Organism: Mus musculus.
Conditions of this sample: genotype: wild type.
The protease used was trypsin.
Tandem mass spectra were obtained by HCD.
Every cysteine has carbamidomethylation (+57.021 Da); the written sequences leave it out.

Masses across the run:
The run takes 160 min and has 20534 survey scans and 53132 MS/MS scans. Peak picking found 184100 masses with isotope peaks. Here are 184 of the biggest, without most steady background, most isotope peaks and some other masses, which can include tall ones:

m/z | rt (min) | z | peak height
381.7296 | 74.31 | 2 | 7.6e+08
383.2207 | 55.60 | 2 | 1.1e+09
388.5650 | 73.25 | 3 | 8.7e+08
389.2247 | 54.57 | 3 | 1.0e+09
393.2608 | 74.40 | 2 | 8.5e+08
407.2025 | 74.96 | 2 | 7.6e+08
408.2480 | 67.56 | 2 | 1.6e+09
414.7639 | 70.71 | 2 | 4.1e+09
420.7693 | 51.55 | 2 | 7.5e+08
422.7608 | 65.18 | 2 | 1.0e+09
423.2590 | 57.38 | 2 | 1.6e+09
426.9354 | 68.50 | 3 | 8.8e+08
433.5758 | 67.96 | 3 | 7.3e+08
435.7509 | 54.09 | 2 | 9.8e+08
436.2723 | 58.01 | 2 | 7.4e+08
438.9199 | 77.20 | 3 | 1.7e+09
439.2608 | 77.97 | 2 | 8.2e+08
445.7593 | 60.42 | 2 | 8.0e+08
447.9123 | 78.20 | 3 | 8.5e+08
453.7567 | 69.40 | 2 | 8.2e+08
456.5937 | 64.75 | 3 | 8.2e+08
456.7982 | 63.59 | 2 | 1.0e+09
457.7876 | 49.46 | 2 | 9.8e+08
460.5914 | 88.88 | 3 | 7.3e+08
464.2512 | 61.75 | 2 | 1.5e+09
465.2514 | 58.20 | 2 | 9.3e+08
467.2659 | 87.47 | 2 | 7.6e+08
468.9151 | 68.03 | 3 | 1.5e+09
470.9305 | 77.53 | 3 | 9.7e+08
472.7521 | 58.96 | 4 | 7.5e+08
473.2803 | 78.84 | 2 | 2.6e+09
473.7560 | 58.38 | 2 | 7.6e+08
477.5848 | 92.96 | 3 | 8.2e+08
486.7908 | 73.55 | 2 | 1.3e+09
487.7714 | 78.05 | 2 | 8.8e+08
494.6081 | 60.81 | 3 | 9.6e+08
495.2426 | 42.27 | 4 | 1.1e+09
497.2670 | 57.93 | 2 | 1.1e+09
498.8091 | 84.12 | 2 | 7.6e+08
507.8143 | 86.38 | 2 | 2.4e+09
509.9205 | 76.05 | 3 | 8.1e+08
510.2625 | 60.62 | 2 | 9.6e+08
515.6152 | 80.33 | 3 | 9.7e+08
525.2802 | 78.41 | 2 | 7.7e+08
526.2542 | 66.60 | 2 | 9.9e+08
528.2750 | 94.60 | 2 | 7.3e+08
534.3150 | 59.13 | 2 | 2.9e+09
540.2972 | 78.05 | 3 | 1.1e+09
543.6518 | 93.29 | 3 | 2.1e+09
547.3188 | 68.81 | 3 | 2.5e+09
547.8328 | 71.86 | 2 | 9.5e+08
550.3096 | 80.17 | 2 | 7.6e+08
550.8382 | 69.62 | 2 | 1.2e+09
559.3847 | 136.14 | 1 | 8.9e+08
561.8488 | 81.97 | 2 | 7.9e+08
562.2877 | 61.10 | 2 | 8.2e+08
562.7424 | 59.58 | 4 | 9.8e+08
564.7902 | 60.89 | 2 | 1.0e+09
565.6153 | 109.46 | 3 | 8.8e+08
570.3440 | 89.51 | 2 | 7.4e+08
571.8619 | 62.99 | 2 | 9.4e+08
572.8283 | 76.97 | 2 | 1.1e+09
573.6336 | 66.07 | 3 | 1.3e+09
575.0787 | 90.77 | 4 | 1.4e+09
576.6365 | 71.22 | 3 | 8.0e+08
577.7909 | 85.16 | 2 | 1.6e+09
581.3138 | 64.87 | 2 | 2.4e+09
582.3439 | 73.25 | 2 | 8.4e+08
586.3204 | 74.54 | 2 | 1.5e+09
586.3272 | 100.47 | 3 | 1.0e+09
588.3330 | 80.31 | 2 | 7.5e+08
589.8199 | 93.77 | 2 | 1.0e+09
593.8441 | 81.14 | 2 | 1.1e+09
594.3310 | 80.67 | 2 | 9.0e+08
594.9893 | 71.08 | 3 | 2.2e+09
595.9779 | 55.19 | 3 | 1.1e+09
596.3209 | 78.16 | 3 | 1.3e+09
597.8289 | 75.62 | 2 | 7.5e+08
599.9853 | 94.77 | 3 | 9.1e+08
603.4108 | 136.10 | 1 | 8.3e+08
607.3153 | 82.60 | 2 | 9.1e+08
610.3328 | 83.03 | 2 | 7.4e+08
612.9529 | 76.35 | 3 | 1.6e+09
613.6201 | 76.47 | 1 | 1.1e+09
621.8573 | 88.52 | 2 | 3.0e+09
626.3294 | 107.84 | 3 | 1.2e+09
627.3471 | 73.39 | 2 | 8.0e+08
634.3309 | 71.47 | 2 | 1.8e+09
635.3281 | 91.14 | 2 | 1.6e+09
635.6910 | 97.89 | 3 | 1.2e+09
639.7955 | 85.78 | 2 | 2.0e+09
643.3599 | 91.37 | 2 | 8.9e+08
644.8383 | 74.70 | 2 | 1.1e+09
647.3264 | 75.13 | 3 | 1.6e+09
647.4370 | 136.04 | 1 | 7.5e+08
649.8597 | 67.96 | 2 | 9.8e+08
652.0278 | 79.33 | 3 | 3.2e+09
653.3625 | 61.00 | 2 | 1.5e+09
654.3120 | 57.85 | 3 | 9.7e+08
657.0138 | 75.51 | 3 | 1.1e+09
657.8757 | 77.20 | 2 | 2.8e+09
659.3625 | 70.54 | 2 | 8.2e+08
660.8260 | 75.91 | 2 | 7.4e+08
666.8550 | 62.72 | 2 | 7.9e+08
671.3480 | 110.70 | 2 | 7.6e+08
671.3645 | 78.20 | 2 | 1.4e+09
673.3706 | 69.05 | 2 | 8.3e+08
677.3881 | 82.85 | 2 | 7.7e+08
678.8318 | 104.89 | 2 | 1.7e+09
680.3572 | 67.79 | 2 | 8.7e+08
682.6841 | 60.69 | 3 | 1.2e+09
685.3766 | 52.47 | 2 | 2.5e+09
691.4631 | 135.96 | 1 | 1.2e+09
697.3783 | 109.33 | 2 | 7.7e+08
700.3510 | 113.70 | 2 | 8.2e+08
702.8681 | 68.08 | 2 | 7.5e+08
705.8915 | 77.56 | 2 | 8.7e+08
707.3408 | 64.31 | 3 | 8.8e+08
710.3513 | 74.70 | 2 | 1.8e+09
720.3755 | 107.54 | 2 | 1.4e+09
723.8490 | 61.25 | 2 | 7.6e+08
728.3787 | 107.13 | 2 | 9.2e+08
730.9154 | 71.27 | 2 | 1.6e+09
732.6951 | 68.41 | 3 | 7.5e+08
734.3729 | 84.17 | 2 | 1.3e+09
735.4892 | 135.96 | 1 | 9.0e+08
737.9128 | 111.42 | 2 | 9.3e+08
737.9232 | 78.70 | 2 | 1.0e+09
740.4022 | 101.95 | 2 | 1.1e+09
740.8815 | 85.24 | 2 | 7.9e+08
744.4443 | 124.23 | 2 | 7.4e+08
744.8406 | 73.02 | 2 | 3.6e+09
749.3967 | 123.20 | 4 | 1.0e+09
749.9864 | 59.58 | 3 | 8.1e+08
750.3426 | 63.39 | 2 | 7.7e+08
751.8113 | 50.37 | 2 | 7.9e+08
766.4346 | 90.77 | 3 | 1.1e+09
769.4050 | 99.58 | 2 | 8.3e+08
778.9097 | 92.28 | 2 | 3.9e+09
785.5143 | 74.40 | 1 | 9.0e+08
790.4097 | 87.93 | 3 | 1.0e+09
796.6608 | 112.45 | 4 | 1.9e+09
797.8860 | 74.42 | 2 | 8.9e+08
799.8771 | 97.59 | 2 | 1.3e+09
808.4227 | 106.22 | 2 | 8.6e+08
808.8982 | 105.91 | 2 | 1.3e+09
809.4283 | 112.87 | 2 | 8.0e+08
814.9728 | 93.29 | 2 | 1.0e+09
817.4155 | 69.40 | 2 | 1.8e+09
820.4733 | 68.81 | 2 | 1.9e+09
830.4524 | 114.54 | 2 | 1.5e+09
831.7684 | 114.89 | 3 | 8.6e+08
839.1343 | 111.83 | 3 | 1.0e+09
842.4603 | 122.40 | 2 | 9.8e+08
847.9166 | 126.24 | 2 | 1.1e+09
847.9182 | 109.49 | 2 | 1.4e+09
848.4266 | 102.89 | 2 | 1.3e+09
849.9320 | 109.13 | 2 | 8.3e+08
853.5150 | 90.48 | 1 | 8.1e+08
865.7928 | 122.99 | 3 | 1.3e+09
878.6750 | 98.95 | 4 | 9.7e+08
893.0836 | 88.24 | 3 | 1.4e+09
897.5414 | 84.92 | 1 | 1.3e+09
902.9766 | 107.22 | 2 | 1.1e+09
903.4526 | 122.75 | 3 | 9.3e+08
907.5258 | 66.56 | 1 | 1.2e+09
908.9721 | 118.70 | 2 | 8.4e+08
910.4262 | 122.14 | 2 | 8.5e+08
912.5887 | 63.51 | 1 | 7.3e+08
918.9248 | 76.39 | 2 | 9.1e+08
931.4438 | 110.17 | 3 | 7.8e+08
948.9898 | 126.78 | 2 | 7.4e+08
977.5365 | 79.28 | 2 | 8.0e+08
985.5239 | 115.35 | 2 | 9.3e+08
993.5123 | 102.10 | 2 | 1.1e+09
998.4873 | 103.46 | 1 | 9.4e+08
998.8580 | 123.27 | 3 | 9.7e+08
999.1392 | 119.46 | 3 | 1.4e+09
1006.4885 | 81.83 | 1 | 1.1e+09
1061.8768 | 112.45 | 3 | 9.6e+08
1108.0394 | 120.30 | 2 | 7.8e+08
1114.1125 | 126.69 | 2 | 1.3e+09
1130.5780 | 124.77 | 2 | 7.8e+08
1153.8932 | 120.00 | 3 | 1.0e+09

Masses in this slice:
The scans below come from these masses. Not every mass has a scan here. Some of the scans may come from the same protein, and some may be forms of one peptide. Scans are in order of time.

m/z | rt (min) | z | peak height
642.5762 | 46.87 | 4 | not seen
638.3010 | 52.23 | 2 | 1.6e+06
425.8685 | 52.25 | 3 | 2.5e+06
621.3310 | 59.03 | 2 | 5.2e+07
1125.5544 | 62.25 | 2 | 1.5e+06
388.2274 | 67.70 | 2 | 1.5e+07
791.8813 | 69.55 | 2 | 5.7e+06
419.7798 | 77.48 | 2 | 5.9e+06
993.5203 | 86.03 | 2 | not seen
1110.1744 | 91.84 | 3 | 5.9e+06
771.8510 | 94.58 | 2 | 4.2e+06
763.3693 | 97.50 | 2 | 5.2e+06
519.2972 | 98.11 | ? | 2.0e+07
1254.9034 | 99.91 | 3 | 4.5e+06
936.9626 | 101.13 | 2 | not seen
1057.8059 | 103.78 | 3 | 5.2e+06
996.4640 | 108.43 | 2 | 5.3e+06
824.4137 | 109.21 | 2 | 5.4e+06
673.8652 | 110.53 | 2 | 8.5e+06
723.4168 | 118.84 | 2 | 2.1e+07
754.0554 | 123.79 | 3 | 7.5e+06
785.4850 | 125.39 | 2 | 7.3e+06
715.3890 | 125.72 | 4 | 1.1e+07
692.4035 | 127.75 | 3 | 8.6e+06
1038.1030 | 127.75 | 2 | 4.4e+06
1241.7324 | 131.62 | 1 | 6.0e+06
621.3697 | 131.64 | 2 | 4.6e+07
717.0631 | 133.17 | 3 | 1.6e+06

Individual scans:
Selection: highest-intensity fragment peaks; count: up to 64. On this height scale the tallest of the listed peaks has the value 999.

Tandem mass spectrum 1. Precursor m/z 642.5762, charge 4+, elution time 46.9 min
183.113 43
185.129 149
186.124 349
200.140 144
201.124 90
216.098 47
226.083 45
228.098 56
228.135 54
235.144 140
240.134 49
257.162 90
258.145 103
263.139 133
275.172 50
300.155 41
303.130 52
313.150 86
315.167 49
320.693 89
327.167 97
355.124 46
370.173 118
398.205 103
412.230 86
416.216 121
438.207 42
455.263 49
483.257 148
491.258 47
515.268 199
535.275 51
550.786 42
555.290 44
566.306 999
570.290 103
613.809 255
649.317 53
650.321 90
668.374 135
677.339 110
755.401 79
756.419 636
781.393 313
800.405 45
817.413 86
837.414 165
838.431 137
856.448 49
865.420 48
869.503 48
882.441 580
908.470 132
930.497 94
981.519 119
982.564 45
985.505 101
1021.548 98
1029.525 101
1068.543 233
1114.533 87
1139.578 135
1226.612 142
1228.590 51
Peptide call: GKPSQGLSTEENLSASVTSQPGHQK, probability 99%
Explained peaks:
ion	m/z
y2	275.17
y3	412.23
y5	566.31
y7	781.39
y8	882.44
y9	981.52
y9^2	491.26
y10	1068.54
y11	1139.58
y11^2	570.29
y12	1226.61
y12^2	613.81
y24^3	837.41
b2	186.12
b6	555.29
b7	668.37
b8	755.40
b9	856.45
b10	985.51
b11	1114.53
b12	1228.59
y2-H2O	257.16
y2-NH3	258.15
y6-NH3	677.34
y8-NH3	865.42
b9-H2O	838.43
LS-H2O internal	183.11
NL-CO internal	200.14
LS internal	201.12
SQ internal	216.10
NL internal	228.14
PSQ internal	313.15
NLS internal	315.17
PSQG internal	370.17
VTSQ internal	416.22
PSQGL internal	483.26

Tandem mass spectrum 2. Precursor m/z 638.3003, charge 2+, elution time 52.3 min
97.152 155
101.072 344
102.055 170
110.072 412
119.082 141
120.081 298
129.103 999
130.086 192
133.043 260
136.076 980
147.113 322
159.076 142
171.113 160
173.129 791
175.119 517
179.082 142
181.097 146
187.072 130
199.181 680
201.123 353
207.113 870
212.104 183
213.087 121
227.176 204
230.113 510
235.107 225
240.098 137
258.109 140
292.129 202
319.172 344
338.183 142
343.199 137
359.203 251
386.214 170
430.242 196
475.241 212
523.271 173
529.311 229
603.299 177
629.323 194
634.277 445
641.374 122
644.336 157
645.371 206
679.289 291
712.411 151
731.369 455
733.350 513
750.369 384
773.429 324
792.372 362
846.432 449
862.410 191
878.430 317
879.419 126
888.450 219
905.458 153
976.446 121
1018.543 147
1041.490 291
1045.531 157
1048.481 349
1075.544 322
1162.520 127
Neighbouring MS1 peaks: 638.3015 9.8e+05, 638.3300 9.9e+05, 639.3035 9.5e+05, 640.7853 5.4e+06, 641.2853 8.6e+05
Peptide call: IGENMSDVAPSR, probability 90%
Explained peaks:
ion	m/z
y1	175.12
y3	359.20
y4	430.24
y5	529.31
y6	644.34
y7	731.37
y8	862.41
y9	976.45
y11	1162.52
b2	171.11
imm(E)	102.06
Probably co-isolated: SFYQFQHYR [z=2] - b2 235.11, y2 338.18, y3 475.24, y4 603.30, y5 750.37, y6 878.43, y7 1041.49

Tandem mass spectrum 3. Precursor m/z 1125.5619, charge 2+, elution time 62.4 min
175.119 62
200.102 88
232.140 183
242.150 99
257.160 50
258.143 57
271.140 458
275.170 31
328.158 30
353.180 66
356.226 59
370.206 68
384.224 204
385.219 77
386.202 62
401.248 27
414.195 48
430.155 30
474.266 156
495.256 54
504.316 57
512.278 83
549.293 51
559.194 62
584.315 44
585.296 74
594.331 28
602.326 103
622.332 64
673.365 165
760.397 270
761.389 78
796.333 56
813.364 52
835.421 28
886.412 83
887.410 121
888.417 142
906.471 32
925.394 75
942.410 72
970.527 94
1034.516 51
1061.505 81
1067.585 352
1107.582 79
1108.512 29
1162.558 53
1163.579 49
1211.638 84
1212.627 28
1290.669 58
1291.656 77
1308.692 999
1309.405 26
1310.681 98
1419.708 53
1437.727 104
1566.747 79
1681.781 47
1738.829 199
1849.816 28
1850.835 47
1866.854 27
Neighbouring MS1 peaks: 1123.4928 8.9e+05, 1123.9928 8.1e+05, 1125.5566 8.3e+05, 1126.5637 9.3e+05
Peptide call: AAQLQGDEEPSGPPLSAQAQQK, probability 90%
Explained peaks:
ion	m/z
y2	275.17
y4	474.27
y5	602.33
y6	673.37
y7	760.40
y9	970.53
y10	1067.59
y12	1211.64
y13	1308.69
y14	1437.73
y15	1566.75
y16	1681.78
y17	1738.83
y18	1866.85
b3	271.14
b4	384.22
b5	512.28
b8	813.36
b9	942.41
y2-H2O	257.16
y2-NH3	258.14
y3-H2O	385.22
y3-NH3	386.20
y5-NH3	585.30
y11-NH3	1107.58
y13-H2O	1290.67
y13-NH3	1291.66
y14-H2O	1419.71
b5-NH3	495.26
b8-NH3	796.33
b9-NH3	925.39
b11-H2O	1108.51
a4	356.23
AQ internal	200.10
QL internal	242.15
QLQ internal	370.21
LQGD internal	414.20
QGDE internal	430.16

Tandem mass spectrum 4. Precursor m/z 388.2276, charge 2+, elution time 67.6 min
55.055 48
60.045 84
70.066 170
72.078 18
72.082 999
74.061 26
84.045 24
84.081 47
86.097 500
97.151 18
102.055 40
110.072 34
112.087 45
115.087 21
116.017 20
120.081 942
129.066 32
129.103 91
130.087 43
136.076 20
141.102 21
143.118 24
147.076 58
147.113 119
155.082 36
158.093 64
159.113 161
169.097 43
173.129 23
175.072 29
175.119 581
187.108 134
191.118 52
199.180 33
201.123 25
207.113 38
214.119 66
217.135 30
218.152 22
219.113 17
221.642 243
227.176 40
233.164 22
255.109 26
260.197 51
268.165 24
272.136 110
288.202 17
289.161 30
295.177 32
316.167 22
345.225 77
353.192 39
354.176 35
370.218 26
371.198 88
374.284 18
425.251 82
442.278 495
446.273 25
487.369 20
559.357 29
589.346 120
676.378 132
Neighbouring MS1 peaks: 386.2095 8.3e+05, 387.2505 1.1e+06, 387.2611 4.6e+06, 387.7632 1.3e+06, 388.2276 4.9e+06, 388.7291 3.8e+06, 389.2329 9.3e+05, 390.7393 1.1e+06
Peptide call: VSFPGLR, probability 99%
Explained peaks:
ion	m/z
y1	175.12
y2	288.20
y3	345.23
y4	442.28
y4^2	221.64
y5	589.35
y5^2	295.18
y6	676.38
b2	187.11
y1-NH3	158.09
y4-NH3	425.25
b2-H2O	169.10
b3-H2O	316.17
a2	159.11
PG internal	155.08
PGL internal	268.17
imm(S)	60.05
imm(P)	70.07
imm(V)	72.08
imm(L/I)	86.10
imm(R-NH3)	112.09
imm(F)	120.08

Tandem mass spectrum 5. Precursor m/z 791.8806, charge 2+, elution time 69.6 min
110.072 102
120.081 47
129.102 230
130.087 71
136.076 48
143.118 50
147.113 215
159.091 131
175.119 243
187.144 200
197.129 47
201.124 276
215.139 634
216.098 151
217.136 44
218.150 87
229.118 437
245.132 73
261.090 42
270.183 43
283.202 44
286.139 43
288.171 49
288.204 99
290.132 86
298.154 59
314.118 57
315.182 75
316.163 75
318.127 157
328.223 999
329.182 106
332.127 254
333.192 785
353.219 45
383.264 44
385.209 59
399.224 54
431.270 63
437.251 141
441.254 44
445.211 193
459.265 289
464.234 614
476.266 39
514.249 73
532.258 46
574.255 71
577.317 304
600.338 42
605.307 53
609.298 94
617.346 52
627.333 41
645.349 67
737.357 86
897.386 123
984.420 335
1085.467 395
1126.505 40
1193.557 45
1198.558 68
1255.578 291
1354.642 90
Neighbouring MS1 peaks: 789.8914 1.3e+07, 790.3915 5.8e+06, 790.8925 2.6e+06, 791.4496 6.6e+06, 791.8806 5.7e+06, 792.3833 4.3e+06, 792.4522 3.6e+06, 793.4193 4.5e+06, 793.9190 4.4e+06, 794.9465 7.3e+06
Peptide call: VEVGLTSCQGDYVR, probability 99%
Explained peaks:
ion	m/z
y1	175.12
y3	437.25
y5	609.30
y6	737.36
y7	897.39
y8	984.42
y9	1085.47
y10	1198.56
y11	1255.58
y12	1354.64
b2	229.12
b4	385.21
a2	201.12
VGL internal	270.18
EVG internal	286.14
EVGL internal	399.22
imm(Y)	136.08

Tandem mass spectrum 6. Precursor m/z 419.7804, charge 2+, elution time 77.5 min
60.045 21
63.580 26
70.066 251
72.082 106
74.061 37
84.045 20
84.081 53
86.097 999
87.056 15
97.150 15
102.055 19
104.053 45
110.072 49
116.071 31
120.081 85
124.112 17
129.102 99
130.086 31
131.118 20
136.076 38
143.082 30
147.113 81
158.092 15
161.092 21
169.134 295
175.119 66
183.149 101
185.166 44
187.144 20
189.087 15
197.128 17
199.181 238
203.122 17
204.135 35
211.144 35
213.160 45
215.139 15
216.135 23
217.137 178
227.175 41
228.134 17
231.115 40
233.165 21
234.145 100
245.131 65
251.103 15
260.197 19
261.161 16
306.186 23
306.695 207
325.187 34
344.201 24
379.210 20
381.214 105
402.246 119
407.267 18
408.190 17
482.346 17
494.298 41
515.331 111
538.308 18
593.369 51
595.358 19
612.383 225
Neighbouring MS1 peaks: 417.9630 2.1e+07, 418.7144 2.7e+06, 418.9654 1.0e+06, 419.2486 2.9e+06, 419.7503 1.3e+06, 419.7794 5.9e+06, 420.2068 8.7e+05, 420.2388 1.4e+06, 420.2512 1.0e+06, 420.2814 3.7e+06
Peptide call: LLPLNIR, probability 85%; else LLPLQVR, probability 5%
More than one peptide fits the precursor and some of the fragments.
Explained peaks, taking the likeliest candidate:
ion	m/z
y1	175.12
y3	402.25
y4	515.33
y5	612.38
y5^2	306.70
b2	227.18
y1-NH3	158.09
y5-NH3	595.36
a2	199.18
LP-CO internal	183.15
LP internal	211.14
LN internal	228.13
PLN internal	325.19
imm(P)	70.07
imm(L/I)	86.10
imm(N)	87.06

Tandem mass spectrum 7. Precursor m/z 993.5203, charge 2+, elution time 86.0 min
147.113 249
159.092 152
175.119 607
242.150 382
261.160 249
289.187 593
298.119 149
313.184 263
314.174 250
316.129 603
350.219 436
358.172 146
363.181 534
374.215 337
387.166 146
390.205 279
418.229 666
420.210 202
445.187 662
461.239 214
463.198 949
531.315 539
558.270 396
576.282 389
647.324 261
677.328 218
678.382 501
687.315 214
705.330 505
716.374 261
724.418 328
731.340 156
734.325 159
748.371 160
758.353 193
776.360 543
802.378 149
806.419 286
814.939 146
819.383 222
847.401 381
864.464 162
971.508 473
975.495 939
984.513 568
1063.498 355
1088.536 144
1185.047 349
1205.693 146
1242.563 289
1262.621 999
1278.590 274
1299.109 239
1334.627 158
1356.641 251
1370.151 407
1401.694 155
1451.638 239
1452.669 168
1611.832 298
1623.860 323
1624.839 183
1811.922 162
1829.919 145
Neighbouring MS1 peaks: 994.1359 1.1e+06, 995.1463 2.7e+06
Peptide call: AASGAPLRPATVLGTMEMGR, probability 90%
Explained peaks:
ion	m/z
y1	175.12
y3	363.18
y12	1262.62
y15^2	814.94
b5	358.17
b8	724.42
b13	1205.69
b17	1623.86
b19	1811.92
y13-NH3	1401.69
y15-NH3	1611.83
y15-NH3^2	806.42
precursor-H2O^2	984.51

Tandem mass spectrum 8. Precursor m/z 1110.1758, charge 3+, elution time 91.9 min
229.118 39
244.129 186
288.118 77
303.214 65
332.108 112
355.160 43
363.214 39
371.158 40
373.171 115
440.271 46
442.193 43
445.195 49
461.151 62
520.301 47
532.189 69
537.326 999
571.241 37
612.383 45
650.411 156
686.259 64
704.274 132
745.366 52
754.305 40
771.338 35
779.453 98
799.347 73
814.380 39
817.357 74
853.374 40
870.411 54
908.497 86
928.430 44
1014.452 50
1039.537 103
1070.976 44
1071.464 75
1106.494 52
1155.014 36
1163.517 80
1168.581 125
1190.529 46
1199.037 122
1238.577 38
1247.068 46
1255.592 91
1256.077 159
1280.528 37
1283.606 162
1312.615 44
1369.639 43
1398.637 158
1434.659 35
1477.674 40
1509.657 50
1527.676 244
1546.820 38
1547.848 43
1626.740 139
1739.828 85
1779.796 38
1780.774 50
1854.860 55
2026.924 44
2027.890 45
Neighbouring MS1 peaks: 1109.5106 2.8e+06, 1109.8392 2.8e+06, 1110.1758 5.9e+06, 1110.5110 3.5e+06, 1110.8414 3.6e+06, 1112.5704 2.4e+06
Peptide call: TAAESEDILANANGDDLVEDDEMEEIPHKR at M+2, probability 99%
Explained peaks:
ion	m/z
y2	303.21
y3	440.27
y4	537.33
y5	650.41
y6	779.45
y7	908.50
y8	1039.54
y9	1168.58
y10	1283.61
y11	1398.64
y12	1527.68
y13	1626.74
y14	1739.83
y14^2	870.41
y15	1854.86
y18^2	1070.98
y19^2	1106.49
y20^2	1163.52
y21^2	1199.04
y24^2	1369.64
y26^2	1477.67
b3	244.13
b4	373.17
b7	704.27
b8	817.36
y4-NH3	520.30
y12-H2O	1509.66
y20-NH3^2	1155.01
y21-NH3^2	1190.53
y22-NH3^2	1247.07
b4-H2O	355.16
b5-H2O	442.19
b6-H2O	571.24
b7-H2O	686.26
b8-H2O	799.35
DI internal	229.12
AES internal	288.12
SED internal	332.11
PHK internal	363.21
SEDI internal	445.20
ESED internal	461.15

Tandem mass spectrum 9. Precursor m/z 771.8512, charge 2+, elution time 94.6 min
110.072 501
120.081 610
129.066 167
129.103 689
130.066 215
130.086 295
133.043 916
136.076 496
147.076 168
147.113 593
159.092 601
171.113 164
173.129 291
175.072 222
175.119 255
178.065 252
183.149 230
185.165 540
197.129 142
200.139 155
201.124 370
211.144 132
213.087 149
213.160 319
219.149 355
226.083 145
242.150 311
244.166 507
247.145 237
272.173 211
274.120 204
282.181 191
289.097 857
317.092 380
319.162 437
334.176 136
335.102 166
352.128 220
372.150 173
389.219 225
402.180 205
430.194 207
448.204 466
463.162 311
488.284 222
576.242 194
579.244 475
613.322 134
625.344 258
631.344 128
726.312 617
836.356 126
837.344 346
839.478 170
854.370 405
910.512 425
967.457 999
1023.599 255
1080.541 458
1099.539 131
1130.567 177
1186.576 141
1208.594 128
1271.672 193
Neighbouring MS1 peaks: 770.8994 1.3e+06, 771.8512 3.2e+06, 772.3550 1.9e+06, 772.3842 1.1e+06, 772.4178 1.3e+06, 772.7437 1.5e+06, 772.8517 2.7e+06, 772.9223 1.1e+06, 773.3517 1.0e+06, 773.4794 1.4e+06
Peptide call: SSCQIIQFMEGDK, probability 99%
Explained peaks:
ion	m/z
y1	147.11
y3	319.16
y4	448.20
y5	579.24
y6	726.31
y7	854.37
y8	967.46
y9	1080.54
y10	1208.59
b2	175.07
b3	335.10
b4	463.16
b5	576.24
y1-H2O	129.10
y1-NH3	130.09
y4-H2O	430.19
y7-H2O	836.36
y7-NH3	837.34
b3-H2O	317.09
a2	147.08
IQF internal	389.22
CQI internal	402.18
imm(F)	120.08
imm(C(cam))	133.04

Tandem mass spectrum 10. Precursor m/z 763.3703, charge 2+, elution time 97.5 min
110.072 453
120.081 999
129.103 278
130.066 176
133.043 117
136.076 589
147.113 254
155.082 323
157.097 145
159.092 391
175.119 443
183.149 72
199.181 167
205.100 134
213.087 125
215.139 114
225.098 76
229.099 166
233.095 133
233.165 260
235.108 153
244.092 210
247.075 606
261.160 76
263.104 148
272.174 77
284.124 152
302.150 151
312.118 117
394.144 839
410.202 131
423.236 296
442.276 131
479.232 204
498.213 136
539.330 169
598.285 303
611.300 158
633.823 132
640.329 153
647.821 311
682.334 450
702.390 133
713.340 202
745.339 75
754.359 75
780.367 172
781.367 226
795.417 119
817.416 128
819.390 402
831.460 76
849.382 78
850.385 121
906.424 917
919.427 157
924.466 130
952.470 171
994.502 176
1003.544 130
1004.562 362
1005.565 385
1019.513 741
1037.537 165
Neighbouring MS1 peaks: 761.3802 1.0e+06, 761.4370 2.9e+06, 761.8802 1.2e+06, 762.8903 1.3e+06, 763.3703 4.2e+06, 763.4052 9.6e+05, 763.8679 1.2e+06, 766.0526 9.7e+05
Peptide call: MDFILSHALYCR, probability 99%
Explained peaks:
ion	m/z
y1	175.12
y3	498.21
y4	611.30
y5	682.33
y6	819.39
y6^2	410.20
y7	906.42
y8	1019.51
y10^2	640.33
b2	247.08
b3	394.14
precursor-H2O^2	754.36
SH internal	225.10
FI-CO internal	233.17
DF-CO internal	235.11
FI internal	261.16
DF internal	263.10
imm(H)	110.07
imm(F)	120.08
imm(C(cam))	133.04
imm(Y)	136.08

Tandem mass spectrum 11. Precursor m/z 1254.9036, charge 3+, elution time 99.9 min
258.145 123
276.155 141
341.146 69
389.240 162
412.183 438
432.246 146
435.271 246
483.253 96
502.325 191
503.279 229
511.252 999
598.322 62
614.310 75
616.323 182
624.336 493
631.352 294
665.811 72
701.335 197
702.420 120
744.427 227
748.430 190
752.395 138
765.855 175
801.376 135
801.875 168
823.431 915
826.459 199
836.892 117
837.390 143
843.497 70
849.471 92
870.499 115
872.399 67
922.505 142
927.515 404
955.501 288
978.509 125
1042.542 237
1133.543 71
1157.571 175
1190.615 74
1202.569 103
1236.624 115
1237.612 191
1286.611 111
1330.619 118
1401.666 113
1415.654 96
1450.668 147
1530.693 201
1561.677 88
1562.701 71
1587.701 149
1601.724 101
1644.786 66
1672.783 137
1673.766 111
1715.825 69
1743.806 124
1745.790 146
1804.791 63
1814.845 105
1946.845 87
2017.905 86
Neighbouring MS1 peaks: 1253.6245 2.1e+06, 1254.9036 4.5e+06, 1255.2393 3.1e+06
Peptide call: RPQFSPIESCQAEAAAASNGTGDEEDDGPAAELLEK at M+2, probability 95%
Explained peaks:
ion	m/z
y2	276.16
y3	389.24
y4	502.33
y8	870.50
y9	927.52
y11	1157.57
y12	1286.61
y13	1415.65
y15	1587.70
y17	1745.79
y19	1946.85
y20	2017.91
b5	616.32
b7	826.46
b8	955.50
b9	1042.54
b10	1202.57
b11	1330.62
b11^2	665.81
b12	1401.67
b12^2	701.34
b13	1530.69
b13^2	765.86
b14	1601.72
b14^2	801.38
b15	1672.78
b15^2	836.89
b16	1743.81
b16^2	872.40
b17	1814.85
y2-H2O	258.15
a15	1644.79
a16	1715.83
DGPA internal	341.15
b14^2 13C	801.88
b15^2 13C	837.39

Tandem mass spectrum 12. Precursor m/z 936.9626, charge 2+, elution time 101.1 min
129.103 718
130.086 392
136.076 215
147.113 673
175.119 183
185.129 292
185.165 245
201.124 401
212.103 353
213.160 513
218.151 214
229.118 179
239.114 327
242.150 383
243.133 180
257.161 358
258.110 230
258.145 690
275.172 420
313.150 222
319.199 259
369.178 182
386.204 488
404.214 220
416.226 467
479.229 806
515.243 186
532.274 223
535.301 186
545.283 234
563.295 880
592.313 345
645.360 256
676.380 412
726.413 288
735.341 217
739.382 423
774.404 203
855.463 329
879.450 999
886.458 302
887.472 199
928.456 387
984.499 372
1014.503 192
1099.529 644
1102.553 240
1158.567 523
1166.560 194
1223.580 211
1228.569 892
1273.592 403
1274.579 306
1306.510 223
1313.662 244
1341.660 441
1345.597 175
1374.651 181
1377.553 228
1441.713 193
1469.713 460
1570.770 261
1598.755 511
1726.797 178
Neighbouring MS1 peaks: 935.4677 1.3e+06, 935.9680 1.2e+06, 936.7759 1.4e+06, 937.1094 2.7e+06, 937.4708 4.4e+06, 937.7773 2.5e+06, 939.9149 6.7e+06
Peptide call: DIRDLLEEDELQEQK, probability 99%
Explained peaks:
ion	m/z
y1	147.11
y2	275.17
y3	404.21
y4	532.27
y5	645.36
y6	774.40
y14^2	879.45
b2	229.12
b6	726.41
b7	855.46
b8	984.50
b9	1099.53
b10	1228.57
b11	1341.66
b12	1469.71
b13	1598.76
b14	1726.80
y1-H2O	129.10
y1-NH3	130.09
y2-H2O	257.16
y2-NH3	258.15
y3-H2O	386.20
y4-NH3	515.24
a2	201.12
a11	1313.66
a12	1441.71
a13	1570.77
precursor-NH3^2	928.46
LQ internal	242.15
LE internal	243.13
QE internal	258.11

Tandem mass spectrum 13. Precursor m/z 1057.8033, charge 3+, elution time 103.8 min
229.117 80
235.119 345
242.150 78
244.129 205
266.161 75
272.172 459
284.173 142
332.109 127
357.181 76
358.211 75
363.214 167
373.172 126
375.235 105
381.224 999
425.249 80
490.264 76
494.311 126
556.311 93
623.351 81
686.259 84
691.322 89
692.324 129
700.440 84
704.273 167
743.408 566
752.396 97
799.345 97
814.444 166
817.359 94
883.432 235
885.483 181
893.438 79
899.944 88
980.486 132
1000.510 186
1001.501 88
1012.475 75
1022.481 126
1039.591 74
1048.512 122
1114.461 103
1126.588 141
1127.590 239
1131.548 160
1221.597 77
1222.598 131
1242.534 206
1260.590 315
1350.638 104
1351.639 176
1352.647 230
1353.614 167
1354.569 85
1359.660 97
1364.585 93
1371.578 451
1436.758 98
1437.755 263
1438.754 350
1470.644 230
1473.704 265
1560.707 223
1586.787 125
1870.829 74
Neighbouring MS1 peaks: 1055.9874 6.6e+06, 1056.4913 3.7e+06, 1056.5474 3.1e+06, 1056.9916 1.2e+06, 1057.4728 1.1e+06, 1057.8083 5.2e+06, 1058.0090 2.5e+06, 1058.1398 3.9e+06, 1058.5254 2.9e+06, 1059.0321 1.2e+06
Peptide call: TAAESEDILANANGDDLVEDDEMEEIPHK at M+1, probability 60%; else TAAESEDILANAN(+0.98)GDDLVEDDEMEEIPHK, probability 35%; else TAAESEDILAN(+0.98)ANGDDLVEDDEMEEIPHK, probability 5%
The 1 Da shift has two readings: isotope or deamidation.
Explained peaks, taking the likeliest candidate:
ion	m/z
y2	284.17
y3	381.22
y4	494.31
y5	623.35
y6	752.40
y7	883.43
y8	1012.48
y10	1242.53
y11	1371.58
y12	1470.64
b3	244.13
b4	373.17
b7	704.27
b8	817.36
y2-H2O	266.16
y3-H2O	363.21
b7-H2O	686.26
b8-H2O	799.35
SED internal	332.11

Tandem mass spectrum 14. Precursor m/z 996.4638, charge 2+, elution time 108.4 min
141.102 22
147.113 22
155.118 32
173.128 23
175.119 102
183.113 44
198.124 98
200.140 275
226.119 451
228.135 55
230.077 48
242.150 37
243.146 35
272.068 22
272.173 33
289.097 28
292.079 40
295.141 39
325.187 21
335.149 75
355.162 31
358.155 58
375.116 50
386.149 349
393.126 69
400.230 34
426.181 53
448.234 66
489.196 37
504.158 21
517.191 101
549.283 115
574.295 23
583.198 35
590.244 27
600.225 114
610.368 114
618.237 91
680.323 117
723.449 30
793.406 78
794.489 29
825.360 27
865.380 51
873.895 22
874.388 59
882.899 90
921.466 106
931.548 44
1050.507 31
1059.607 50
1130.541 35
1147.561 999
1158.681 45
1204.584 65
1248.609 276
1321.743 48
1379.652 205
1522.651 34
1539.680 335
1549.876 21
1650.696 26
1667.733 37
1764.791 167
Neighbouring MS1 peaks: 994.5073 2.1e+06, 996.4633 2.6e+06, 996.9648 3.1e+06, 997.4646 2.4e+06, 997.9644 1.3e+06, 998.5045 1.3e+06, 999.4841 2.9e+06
Peptide call: NIPQCMTPEQLMTLCR, probability 99%
Explained peaks:
ion	m/z
y1	175.12
y2	335.15
y3	448.23
y4	549.28
y5	680.32
y6	793.41
y7	921.47
y8	1050.51
y9	1147.56
y10	1248.61
y11	1379.65
y12	1539.68
y13	1667.73
y14	1764.79
y14^2	882.90
b2	228.14
b3	325.19
y9-NH3	1130.54
y12-NH3	1522.65
y13-H2O^2	825.36
y14-H2O^2	873.90
y14-NH3^2	874.39
a2	200.14
PQ-CO internal	198.12
PQ internal	226.12
QL internal	242.15
QC internal	289.10
CM internal	292.08
PEQ internal	355.16
CMT-H2O internal	375.12
PQC internal	386.15
CMT internal	393.13
PQCM internal	517.19
PQCMT internal	618.24

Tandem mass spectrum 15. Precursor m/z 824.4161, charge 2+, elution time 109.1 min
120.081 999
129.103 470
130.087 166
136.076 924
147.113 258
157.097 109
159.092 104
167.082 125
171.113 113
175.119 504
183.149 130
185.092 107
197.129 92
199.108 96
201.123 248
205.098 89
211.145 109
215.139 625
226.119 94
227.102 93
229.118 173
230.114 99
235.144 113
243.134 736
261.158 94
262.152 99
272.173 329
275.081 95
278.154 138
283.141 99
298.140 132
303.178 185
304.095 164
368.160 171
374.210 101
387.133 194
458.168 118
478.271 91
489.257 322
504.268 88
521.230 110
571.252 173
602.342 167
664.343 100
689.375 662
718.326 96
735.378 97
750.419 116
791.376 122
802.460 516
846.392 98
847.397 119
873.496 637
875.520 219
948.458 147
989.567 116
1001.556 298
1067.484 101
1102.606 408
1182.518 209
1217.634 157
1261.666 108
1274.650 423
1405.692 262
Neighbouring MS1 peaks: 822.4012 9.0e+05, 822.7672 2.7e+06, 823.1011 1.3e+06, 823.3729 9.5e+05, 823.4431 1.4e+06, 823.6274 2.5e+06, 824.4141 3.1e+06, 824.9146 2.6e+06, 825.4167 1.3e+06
Peptide call: LEMGDTQALSLWQR, probability 99%
Explained peaks:
ion	m/z
y1	175.12
y2	303.18
y3	489.26
y4	602.34
y5	689.38
y6	802.46
y7	873.50
y8	1001.56
y9	1102.61
y10	1217.63
y11	1274.65
y12	1405.69
b2	243.13
a2	215.14
LS internal	201.12
TQ internal	230.11
MGD internal	304.10
imm(W)	159.09
Probably co-isolated: FGYVDFESAEDLEK [z=2] - y1 147.11, b2 205.10, b3 368.16, y4 504.27, y7 791.38, y10 1182.52

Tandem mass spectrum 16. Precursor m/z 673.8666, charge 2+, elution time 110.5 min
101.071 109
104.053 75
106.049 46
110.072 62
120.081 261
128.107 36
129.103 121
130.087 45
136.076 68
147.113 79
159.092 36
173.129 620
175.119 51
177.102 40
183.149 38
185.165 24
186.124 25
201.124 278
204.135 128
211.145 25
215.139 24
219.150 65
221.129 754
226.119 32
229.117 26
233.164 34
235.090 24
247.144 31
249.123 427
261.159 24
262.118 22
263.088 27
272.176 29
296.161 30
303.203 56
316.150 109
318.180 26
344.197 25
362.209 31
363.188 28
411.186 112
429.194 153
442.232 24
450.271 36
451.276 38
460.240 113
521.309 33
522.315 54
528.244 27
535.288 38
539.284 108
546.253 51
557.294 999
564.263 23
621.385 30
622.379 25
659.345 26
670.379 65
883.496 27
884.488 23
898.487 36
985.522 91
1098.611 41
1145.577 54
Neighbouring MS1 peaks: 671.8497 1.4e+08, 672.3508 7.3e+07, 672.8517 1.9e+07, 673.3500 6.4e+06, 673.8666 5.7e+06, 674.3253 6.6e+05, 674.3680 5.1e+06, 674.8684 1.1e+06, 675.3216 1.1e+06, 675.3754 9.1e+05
Peptide call: TFISDLLPPTDK, probability 99%
Explained peaks:
ion	m/z
y1	147.11
y3	363.19
y4	460.24
y5	557.29
y6	670.38
y8	898.49
y9	985.52
y10	1098.61
b2	249.12
b3	362.21
b5	564.26
y1-H2O	129.10
y1-NH3	130.09
y4-H2O	442.23
y5-H2O	539.28
b3-H2O	344.20
b5-H2O	546.25
b6-H2O	659.35
a2	221.13
IS-CO internal	173.13
LP-CO internal	183.15
IS internal	201.12
LP internal	211.15
DL internal	229.12
FI-CO internal	233.16
FI internal	261.16
PPT internal	296.16
ISD internal	316.15
PPTD internal	411.19
imm(F)	120.08

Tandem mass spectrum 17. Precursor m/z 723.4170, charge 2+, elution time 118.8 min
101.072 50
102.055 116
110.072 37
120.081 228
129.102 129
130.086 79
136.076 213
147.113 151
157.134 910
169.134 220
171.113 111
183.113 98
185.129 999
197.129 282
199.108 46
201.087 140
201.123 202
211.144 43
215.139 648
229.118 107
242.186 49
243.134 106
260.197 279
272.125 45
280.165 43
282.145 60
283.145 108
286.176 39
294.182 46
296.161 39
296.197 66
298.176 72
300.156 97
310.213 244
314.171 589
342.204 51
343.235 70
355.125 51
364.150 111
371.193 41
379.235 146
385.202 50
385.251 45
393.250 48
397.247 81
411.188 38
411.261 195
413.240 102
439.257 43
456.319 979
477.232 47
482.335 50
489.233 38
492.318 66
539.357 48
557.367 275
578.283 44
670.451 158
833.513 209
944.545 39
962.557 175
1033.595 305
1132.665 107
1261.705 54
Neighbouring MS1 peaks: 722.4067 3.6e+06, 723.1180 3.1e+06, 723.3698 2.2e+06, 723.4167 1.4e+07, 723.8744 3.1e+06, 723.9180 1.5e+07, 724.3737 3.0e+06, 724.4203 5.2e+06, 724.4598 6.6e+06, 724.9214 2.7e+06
Peptide call: ALEVAEYLTPVLK, probability 99%
Explained peaks:
ion	m/z
y1	147.11
y2	260.20
y4	456.32
y5	557.37
y6	670.45
y7	833.51
y8	962.56
y9	1033.60
y10	1132.67
y11	1261.71
b2	185.13
b3	314.17
b4	413.24
y1-H2O	129.10
y1-NH3	130.09
y2-H2O	242.19
y5-H2O	539.36
y8-H2O	944.55
b3-H2O	296.16
a2	157.13
a3	286.18
PV-CO internal	169.13
VA internal	171.11
PV internal	197.13
TP internal	199.11
AE internal	201.09
EV-CO internal	201.12
LT internal	215.14
EV internal	229.12
LE internal	243.13
TPV-H2O internal	280.17
EVA-H2O internal	282.15
TPV internal	298.18
EVA internal	300.16
PVL internal	310.21
LEV internal	342.20
AEY internal	364.15
LTPV internal	411.26
AEYL internal	477.23
imm(E)	102.06
imm(Y)	136.08

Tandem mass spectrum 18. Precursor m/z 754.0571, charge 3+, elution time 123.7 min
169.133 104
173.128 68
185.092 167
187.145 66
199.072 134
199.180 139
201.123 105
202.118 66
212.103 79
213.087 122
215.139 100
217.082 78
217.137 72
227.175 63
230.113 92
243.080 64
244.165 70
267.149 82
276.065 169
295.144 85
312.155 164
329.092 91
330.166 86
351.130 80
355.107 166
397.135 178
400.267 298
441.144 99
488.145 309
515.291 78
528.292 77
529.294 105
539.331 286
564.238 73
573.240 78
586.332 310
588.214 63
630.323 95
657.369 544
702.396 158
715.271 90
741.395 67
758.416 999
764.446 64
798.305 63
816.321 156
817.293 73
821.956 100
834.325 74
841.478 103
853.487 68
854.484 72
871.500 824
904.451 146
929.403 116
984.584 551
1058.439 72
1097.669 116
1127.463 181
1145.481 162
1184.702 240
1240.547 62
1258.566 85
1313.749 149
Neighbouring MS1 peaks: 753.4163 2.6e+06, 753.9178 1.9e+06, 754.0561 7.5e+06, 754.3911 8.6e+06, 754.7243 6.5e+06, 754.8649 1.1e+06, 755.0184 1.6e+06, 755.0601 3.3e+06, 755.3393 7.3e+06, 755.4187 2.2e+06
Peptide call: QTCDLDTLESLLLTAADRPK, probability 99%
Explained peaks:
ion	m/z
y2	244.17
y3	400.27
y4	515.29
y5	586.33
y6	657.37
y7	758.42
y8	871.50
y9	984.58
y10	1097.67
y11	1184.70
y12	1313.75
y14^2	764.45
y15^2	821.96
b2	230.11
b7	834.33
y7-NH3	741.40
y8-H2O	853.49
b2-H2O	212.10
b2-NH3	213.09
b4-NH3	488.15
b6-H2O	715.27
b7-H2O	816.32
b8-H2O	929.40
b9-H2O	1058.44
b10-H2O	1145.48
b11-H2O	1258.57
a2	202.12
SL-CO internal	173.13
TL-CO internal	187.15
DT-H2O internal	199.07
LL-CO internal	199.18
SL internal	201.12
TL internal	215.14
DT internal	217.08
LL internal	227.18
CD internal	276.07
LDT-H2O internal	312.16
LDT internal	330.17
y8-H2O 13C	854.48

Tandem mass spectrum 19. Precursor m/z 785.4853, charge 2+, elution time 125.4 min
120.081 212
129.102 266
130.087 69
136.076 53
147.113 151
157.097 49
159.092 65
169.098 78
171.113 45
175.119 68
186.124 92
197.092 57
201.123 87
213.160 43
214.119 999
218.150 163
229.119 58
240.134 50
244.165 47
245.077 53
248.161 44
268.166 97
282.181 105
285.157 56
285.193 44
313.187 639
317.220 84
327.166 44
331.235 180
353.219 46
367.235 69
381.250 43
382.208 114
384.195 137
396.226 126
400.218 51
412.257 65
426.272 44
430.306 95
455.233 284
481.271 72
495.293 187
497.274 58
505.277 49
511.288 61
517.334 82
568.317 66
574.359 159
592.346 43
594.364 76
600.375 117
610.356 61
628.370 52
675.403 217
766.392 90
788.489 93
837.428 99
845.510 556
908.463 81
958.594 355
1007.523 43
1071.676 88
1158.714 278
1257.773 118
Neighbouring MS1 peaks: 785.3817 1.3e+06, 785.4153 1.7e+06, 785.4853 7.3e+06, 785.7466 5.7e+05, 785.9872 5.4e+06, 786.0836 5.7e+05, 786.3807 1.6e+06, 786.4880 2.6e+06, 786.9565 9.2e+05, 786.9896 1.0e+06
Peptide call: VNVVSILGITGSVLAK, probability 99%
Explained peaks:
ion	m/z
y1	147.11
y2	218.15
y3	331.24
y4	430.31
y5	517.33
y6	574.36
y7	675.40
y8	788.49
y9	845.51
y10	958.59
y11	1071.68
y12	1158.71
y13	1257.77
b2	214.12
b3	313.19
b4	412.26
y1-H2O	129.10
y1-NH3	130.09
y2-NH3	201.12
b2-NH3	197.09
b6-H2O	594.36
a2	186.12
a3	285.19
LG internal	171.11
VL internal	213.16
NVVS internal	400.22

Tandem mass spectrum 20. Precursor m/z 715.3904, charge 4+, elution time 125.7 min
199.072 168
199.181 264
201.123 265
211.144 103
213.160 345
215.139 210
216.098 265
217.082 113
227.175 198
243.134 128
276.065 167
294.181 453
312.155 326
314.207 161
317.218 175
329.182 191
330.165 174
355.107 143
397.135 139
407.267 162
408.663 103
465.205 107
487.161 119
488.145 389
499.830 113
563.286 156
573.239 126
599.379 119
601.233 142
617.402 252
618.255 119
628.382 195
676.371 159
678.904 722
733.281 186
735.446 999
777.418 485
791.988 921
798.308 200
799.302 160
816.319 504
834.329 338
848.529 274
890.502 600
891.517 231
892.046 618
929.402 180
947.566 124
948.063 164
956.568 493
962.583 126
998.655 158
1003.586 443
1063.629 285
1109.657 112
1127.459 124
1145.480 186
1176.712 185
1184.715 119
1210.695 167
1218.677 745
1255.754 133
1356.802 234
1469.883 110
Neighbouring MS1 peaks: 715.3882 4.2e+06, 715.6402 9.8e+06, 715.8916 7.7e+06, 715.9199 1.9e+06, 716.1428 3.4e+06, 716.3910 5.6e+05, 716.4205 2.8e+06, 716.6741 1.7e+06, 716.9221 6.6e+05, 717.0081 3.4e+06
Relative to scan 18, this peptide measures about 598.38 Da heavier. The peaks in common include scan 18's b7. Moved by the same mass: scan 18's y3 to 998.66 (y8 here), y5 to 1184.72 (y10 here), y6 to 1255.75 (y11 here), y7 to 1356.80 (y12 here), y8 to 1469.88 (y13 here).
Peptide call: QTCDLDTLESLLLTAADRPKPLLFK, probability 99%
Explained peaks:
ion	m/z
y2	294.18
y3	407.27
y5	617.40
y8	998.66
y8^2	499.83
y10	1184.72
y11	1255.75
y11^2	628.38
y12	1356.80
y12^2	678.90
y13	1469.88
y13^2	735.45
y14^2	791.99
y15^2	848.53
y16^2	892.05
y17^2	956.57
y19^2	1063.63
b5	618.26
b6	733.28
b7	834.33
y17-H2O^2	947.57
b4-H2O	487.16
b4-NH3	488.15
b5-NH3	601.23
b7-H2O	816.32
b8-H2O	929.40
b10-H2O	1145.48
DT-H2O internal	199.07
LL-CO internal	199.18
SL internal	201.12
PL internal	211.14
TL internal	215.14
DT internal	217.08
LL internal	227.18
LE internal	243.13
CD internal	276.07
LDT-H2O internal	312.16
SLL internal	314.21
LDT internal	330.17
y17-H2O^2 13C	948.06

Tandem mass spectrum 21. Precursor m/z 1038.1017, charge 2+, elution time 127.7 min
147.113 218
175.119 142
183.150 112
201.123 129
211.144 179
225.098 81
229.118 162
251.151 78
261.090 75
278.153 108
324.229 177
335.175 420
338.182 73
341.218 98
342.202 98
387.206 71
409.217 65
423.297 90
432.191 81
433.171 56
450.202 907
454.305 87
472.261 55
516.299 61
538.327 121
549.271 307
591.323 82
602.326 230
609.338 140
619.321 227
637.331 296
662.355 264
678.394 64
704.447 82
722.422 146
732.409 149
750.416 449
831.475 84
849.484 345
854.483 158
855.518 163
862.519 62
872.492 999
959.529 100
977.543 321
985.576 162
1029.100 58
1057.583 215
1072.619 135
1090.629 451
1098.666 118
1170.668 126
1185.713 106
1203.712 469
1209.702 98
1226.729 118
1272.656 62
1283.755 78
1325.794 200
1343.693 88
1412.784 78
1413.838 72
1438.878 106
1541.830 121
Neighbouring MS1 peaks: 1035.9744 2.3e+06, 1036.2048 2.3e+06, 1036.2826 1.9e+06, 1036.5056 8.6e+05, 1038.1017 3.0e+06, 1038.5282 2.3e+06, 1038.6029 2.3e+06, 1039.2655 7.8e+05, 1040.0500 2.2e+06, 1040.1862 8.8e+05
Peptide call: EVLASHLVQLIPILVN(+0.98)GMK, probability 99%
Explained peaks:
ion	m/z
y1	147.11
y2	278.15
y3	335.18
y4	450.20
y5	549.27
y6	662.36
y8	872.49
y9	985.58
y10	1098.67
y11	1226.73
y12	1325.79
y13	1438.88
b2	229.12
b3	342.20
b6	637.33
b7	750.42
b8	849.48
b9	977.54
b10	1090.63
b11	1203.71
b13	1413.84
y4-H2O	432.19
y4-NH3	433.17
y11-NH3	1209.70
b6-H2O	619.32
b7-H2O	732.41
b8-H2O	831.48
b9-H2O	959.53
b10-H2O	1072.62
a2	201.12
a6	609.34
a7	722.42
precursor-H2O^2	1029.10
IP-CO internal	183.15
IP internal	211.14
SH internal	225.10
HL internal	251.15
LIP internal	324.23
SHL internal	338.18
LVQ internal	341.22
LASH internal	409.22
PILV internal	423.30
LVQL internal	454.31
PILVN(+0.98) internal	538.33

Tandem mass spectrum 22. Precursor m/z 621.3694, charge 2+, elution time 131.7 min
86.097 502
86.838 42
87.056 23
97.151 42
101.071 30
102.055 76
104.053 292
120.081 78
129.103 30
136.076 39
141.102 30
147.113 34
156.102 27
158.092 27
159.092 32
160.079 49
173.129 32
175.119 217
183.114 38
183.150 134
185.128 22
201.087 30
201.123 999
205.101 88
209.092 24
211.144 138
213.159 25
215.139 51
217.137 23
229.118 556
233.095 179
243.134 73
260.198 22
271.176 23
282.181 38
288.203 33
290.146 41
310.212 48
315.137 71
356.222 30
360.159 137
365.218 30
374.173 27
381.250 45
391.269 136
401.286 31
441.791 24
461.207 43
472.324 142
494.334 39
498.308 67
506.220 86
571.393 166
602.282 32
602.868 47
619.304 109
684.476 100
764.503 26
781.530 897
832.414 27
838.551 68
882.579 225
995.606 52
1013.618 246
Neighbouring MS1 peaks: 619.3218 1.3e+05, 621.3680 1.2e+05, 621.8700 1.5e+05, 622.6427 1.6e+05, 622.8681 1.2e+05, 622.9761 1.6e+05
Peptide call: DIMTPLVALLR, probability 99%
Explained peaks:
ion	m/z
y1	175.12
y2	288.20
y3	401.29
y4	472.32
y5	571.39
y6	684.48
y7	781.53
y7^2	391.27
y8	882.58
y8^2	441.79
y9	1013.62
b2	229.12
b3	360.16
b4	461.21
y1-NH3	158.09
y2-NH3	271.18
y7-NH3	764.50
y9-H2O	995.61
y9-H2O^2	498.31
a2	201.12
PL-CO internal	183.15
AL internal	185.13
MT-CO internal	205.10
PL internal	211.14
LV internal	213.16
MT internal	233.10
PLV internal	310.21
PLVA internal	381.25
PLVAL internal	494.33
imm(L/I)	86.10
imm(M)	104.05

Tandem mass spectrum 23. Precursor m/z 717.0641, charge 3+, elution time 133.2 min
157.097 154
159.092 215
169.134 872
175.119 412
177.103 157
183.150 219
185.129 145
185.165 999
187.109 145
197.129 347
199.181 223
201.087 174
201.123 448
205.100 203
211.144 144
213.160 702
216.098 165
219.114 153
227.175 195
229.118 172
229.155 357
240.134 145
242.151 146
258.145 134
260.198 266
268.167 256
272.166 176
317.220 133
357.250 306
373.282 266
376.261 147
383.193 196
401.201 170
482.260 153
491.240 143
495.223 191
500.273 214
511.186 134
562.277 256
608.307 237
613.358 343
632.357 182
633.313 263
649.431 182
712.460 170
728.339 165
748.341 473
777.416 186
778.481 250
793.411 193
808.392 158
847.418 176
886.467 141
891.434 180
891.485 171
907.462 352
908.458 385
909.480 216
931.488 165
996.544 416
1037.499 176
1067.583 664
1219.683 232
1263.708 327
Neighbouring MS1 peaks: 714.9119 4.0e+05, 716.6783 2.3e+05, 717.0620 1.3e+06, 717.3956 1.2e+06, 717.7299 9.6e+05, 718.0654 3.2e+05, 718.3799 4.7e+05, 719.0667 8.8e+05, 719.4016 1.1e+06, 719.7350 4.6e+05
Peptide call: VLESALLCPVASMEYILLK, probability 99%
Explained peaks:
ion	m/z
y2	260.20
y3	373.28
y5	649.43
y8	996.54
y9	1067.58
y11	1263.71
y11^2	632.36
b2	213.16
b5	500.27
b6	613.36
b8	886.47
b5-H2O	482.26
a2	185.17
VAS-H2O internal	240.13
VAS internal	258.15
PVA internal	268.17
LESA internal	401.20
SMEY internal	511.19

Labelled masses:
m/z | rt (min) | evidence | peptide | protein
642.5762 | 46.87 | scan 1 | GKPSQGLSTEENLSASVTSQPGHQK | Tapt1
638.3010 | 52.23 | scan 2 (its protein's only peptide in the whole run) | IGENMSDVAPSR | Tubgcp6 (rests on one peptide)
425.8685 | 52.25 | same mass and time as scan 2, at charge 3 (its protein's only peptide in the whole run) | IGENMSDVAPSR | Tubgcp6 (rests on one peptide)
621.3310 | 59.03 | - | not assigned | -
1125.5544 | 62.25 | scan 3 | AAQLQGDEEPSGPPLSAQAQQK | Pre-mRNA-splicing factor ATP-dependent RNA helicase DHX16 (Q80TX4)
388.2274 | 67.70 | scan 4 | VSFPGLR | Eppk1
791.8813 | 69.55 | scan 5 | VEVGLTSCQGDYVR | Pre-mRNA-splicing factor ATP-dependent RNA helicase DHX16 (Q80TX4)
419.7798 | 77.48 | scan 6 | LLPLNIR | Rbbp6
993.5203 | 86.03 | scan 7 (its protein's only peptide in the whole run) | AASGAPLRPATVLGTMEMGR | Akr7a2 (rests on one peptide)
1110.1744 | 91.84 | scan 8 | TAAESEDILANANGDDLVEDDEMEEIPHKR at M+2 | Heatr3
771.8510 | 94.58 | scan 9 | SSCQIIQFMEGDK | Dcaf8
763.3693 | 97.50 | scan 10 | MDFILSHALYCR | Uggt1
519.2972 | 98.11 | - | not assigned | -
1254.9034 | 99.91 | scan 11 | RPQFSPIESCQAEAAAASNGTGDEEDDGPAAELLEK at M+2 | Heatr3
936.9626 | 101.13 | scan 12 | DIRDLLEEDELQEQK | Ptpn23
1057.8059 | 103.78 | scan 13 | TAAESEDILANANGDDLVEDDEMEEIPHK at M+1 (uncertain) | Heatr3
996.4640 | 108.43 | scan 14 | NIPQCMTPEQLMTLCR | Heatr3
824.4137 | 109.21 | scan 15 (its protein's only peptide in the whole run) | LEMGDTQALSLWQR | Rars2 (rests on one peptide)
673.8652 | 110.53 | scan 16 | TFISDLLPPTDK | Heatr3
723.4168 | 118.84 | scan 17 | ALEVAEYLTPVLK | Atg3
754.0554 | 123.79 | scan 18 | QTCDLDTLESLLLTAADRPK | Uggt1
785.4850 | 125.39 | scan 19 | VNVVSILGITGSVLAK | Heatr3
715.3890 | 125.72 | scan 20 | QTCDLDTLESLLLTAADRPKPLLFK | Uggt1
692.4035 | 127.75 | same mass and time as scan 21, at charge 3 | EVLASHLVQLIPILVN(+0.98)GMK | Tnpo2
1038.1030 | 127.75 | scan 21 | EVLASHLVQLIPILVN(+0.98)GMK | Tnpo2
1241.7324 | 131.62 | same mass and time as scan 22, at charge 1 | DIMTPLVALLR | Heatr3
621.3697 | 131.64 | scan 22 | DIMTPLVALLR | Heatr3
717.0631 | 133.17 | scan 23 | VLESALLCPVASMEYILLK | Heatr3

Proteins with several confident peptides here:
- Scans 3 and 5: 2 peptides of Pre-mRNA-splicing factor ATP-dependent RNA helicase DHX16 (mKIAA0577, Q80TX4). These scans cover residues 373-394 and 902-915 of its 1018 residues.
- Scans 8, 11, 13, 14, 16, 19, 22 and 23: 8 peptides of HEAT repeat-containing protein 3 (Heatr3, Q8BQM4). These scans cover residues 11-46, 122-132, 231-249, 304-333, 339-350, 529-544 and 556-571 of its 679 residues.
- Scans 10, 18 and 20: 3 peptides of UDP-glucose:glycoprotein glucosyltransferase 1 (Uggt1, Q6P5E4). These scans cover residues 157-181 and 870-881 of its 1551 residues.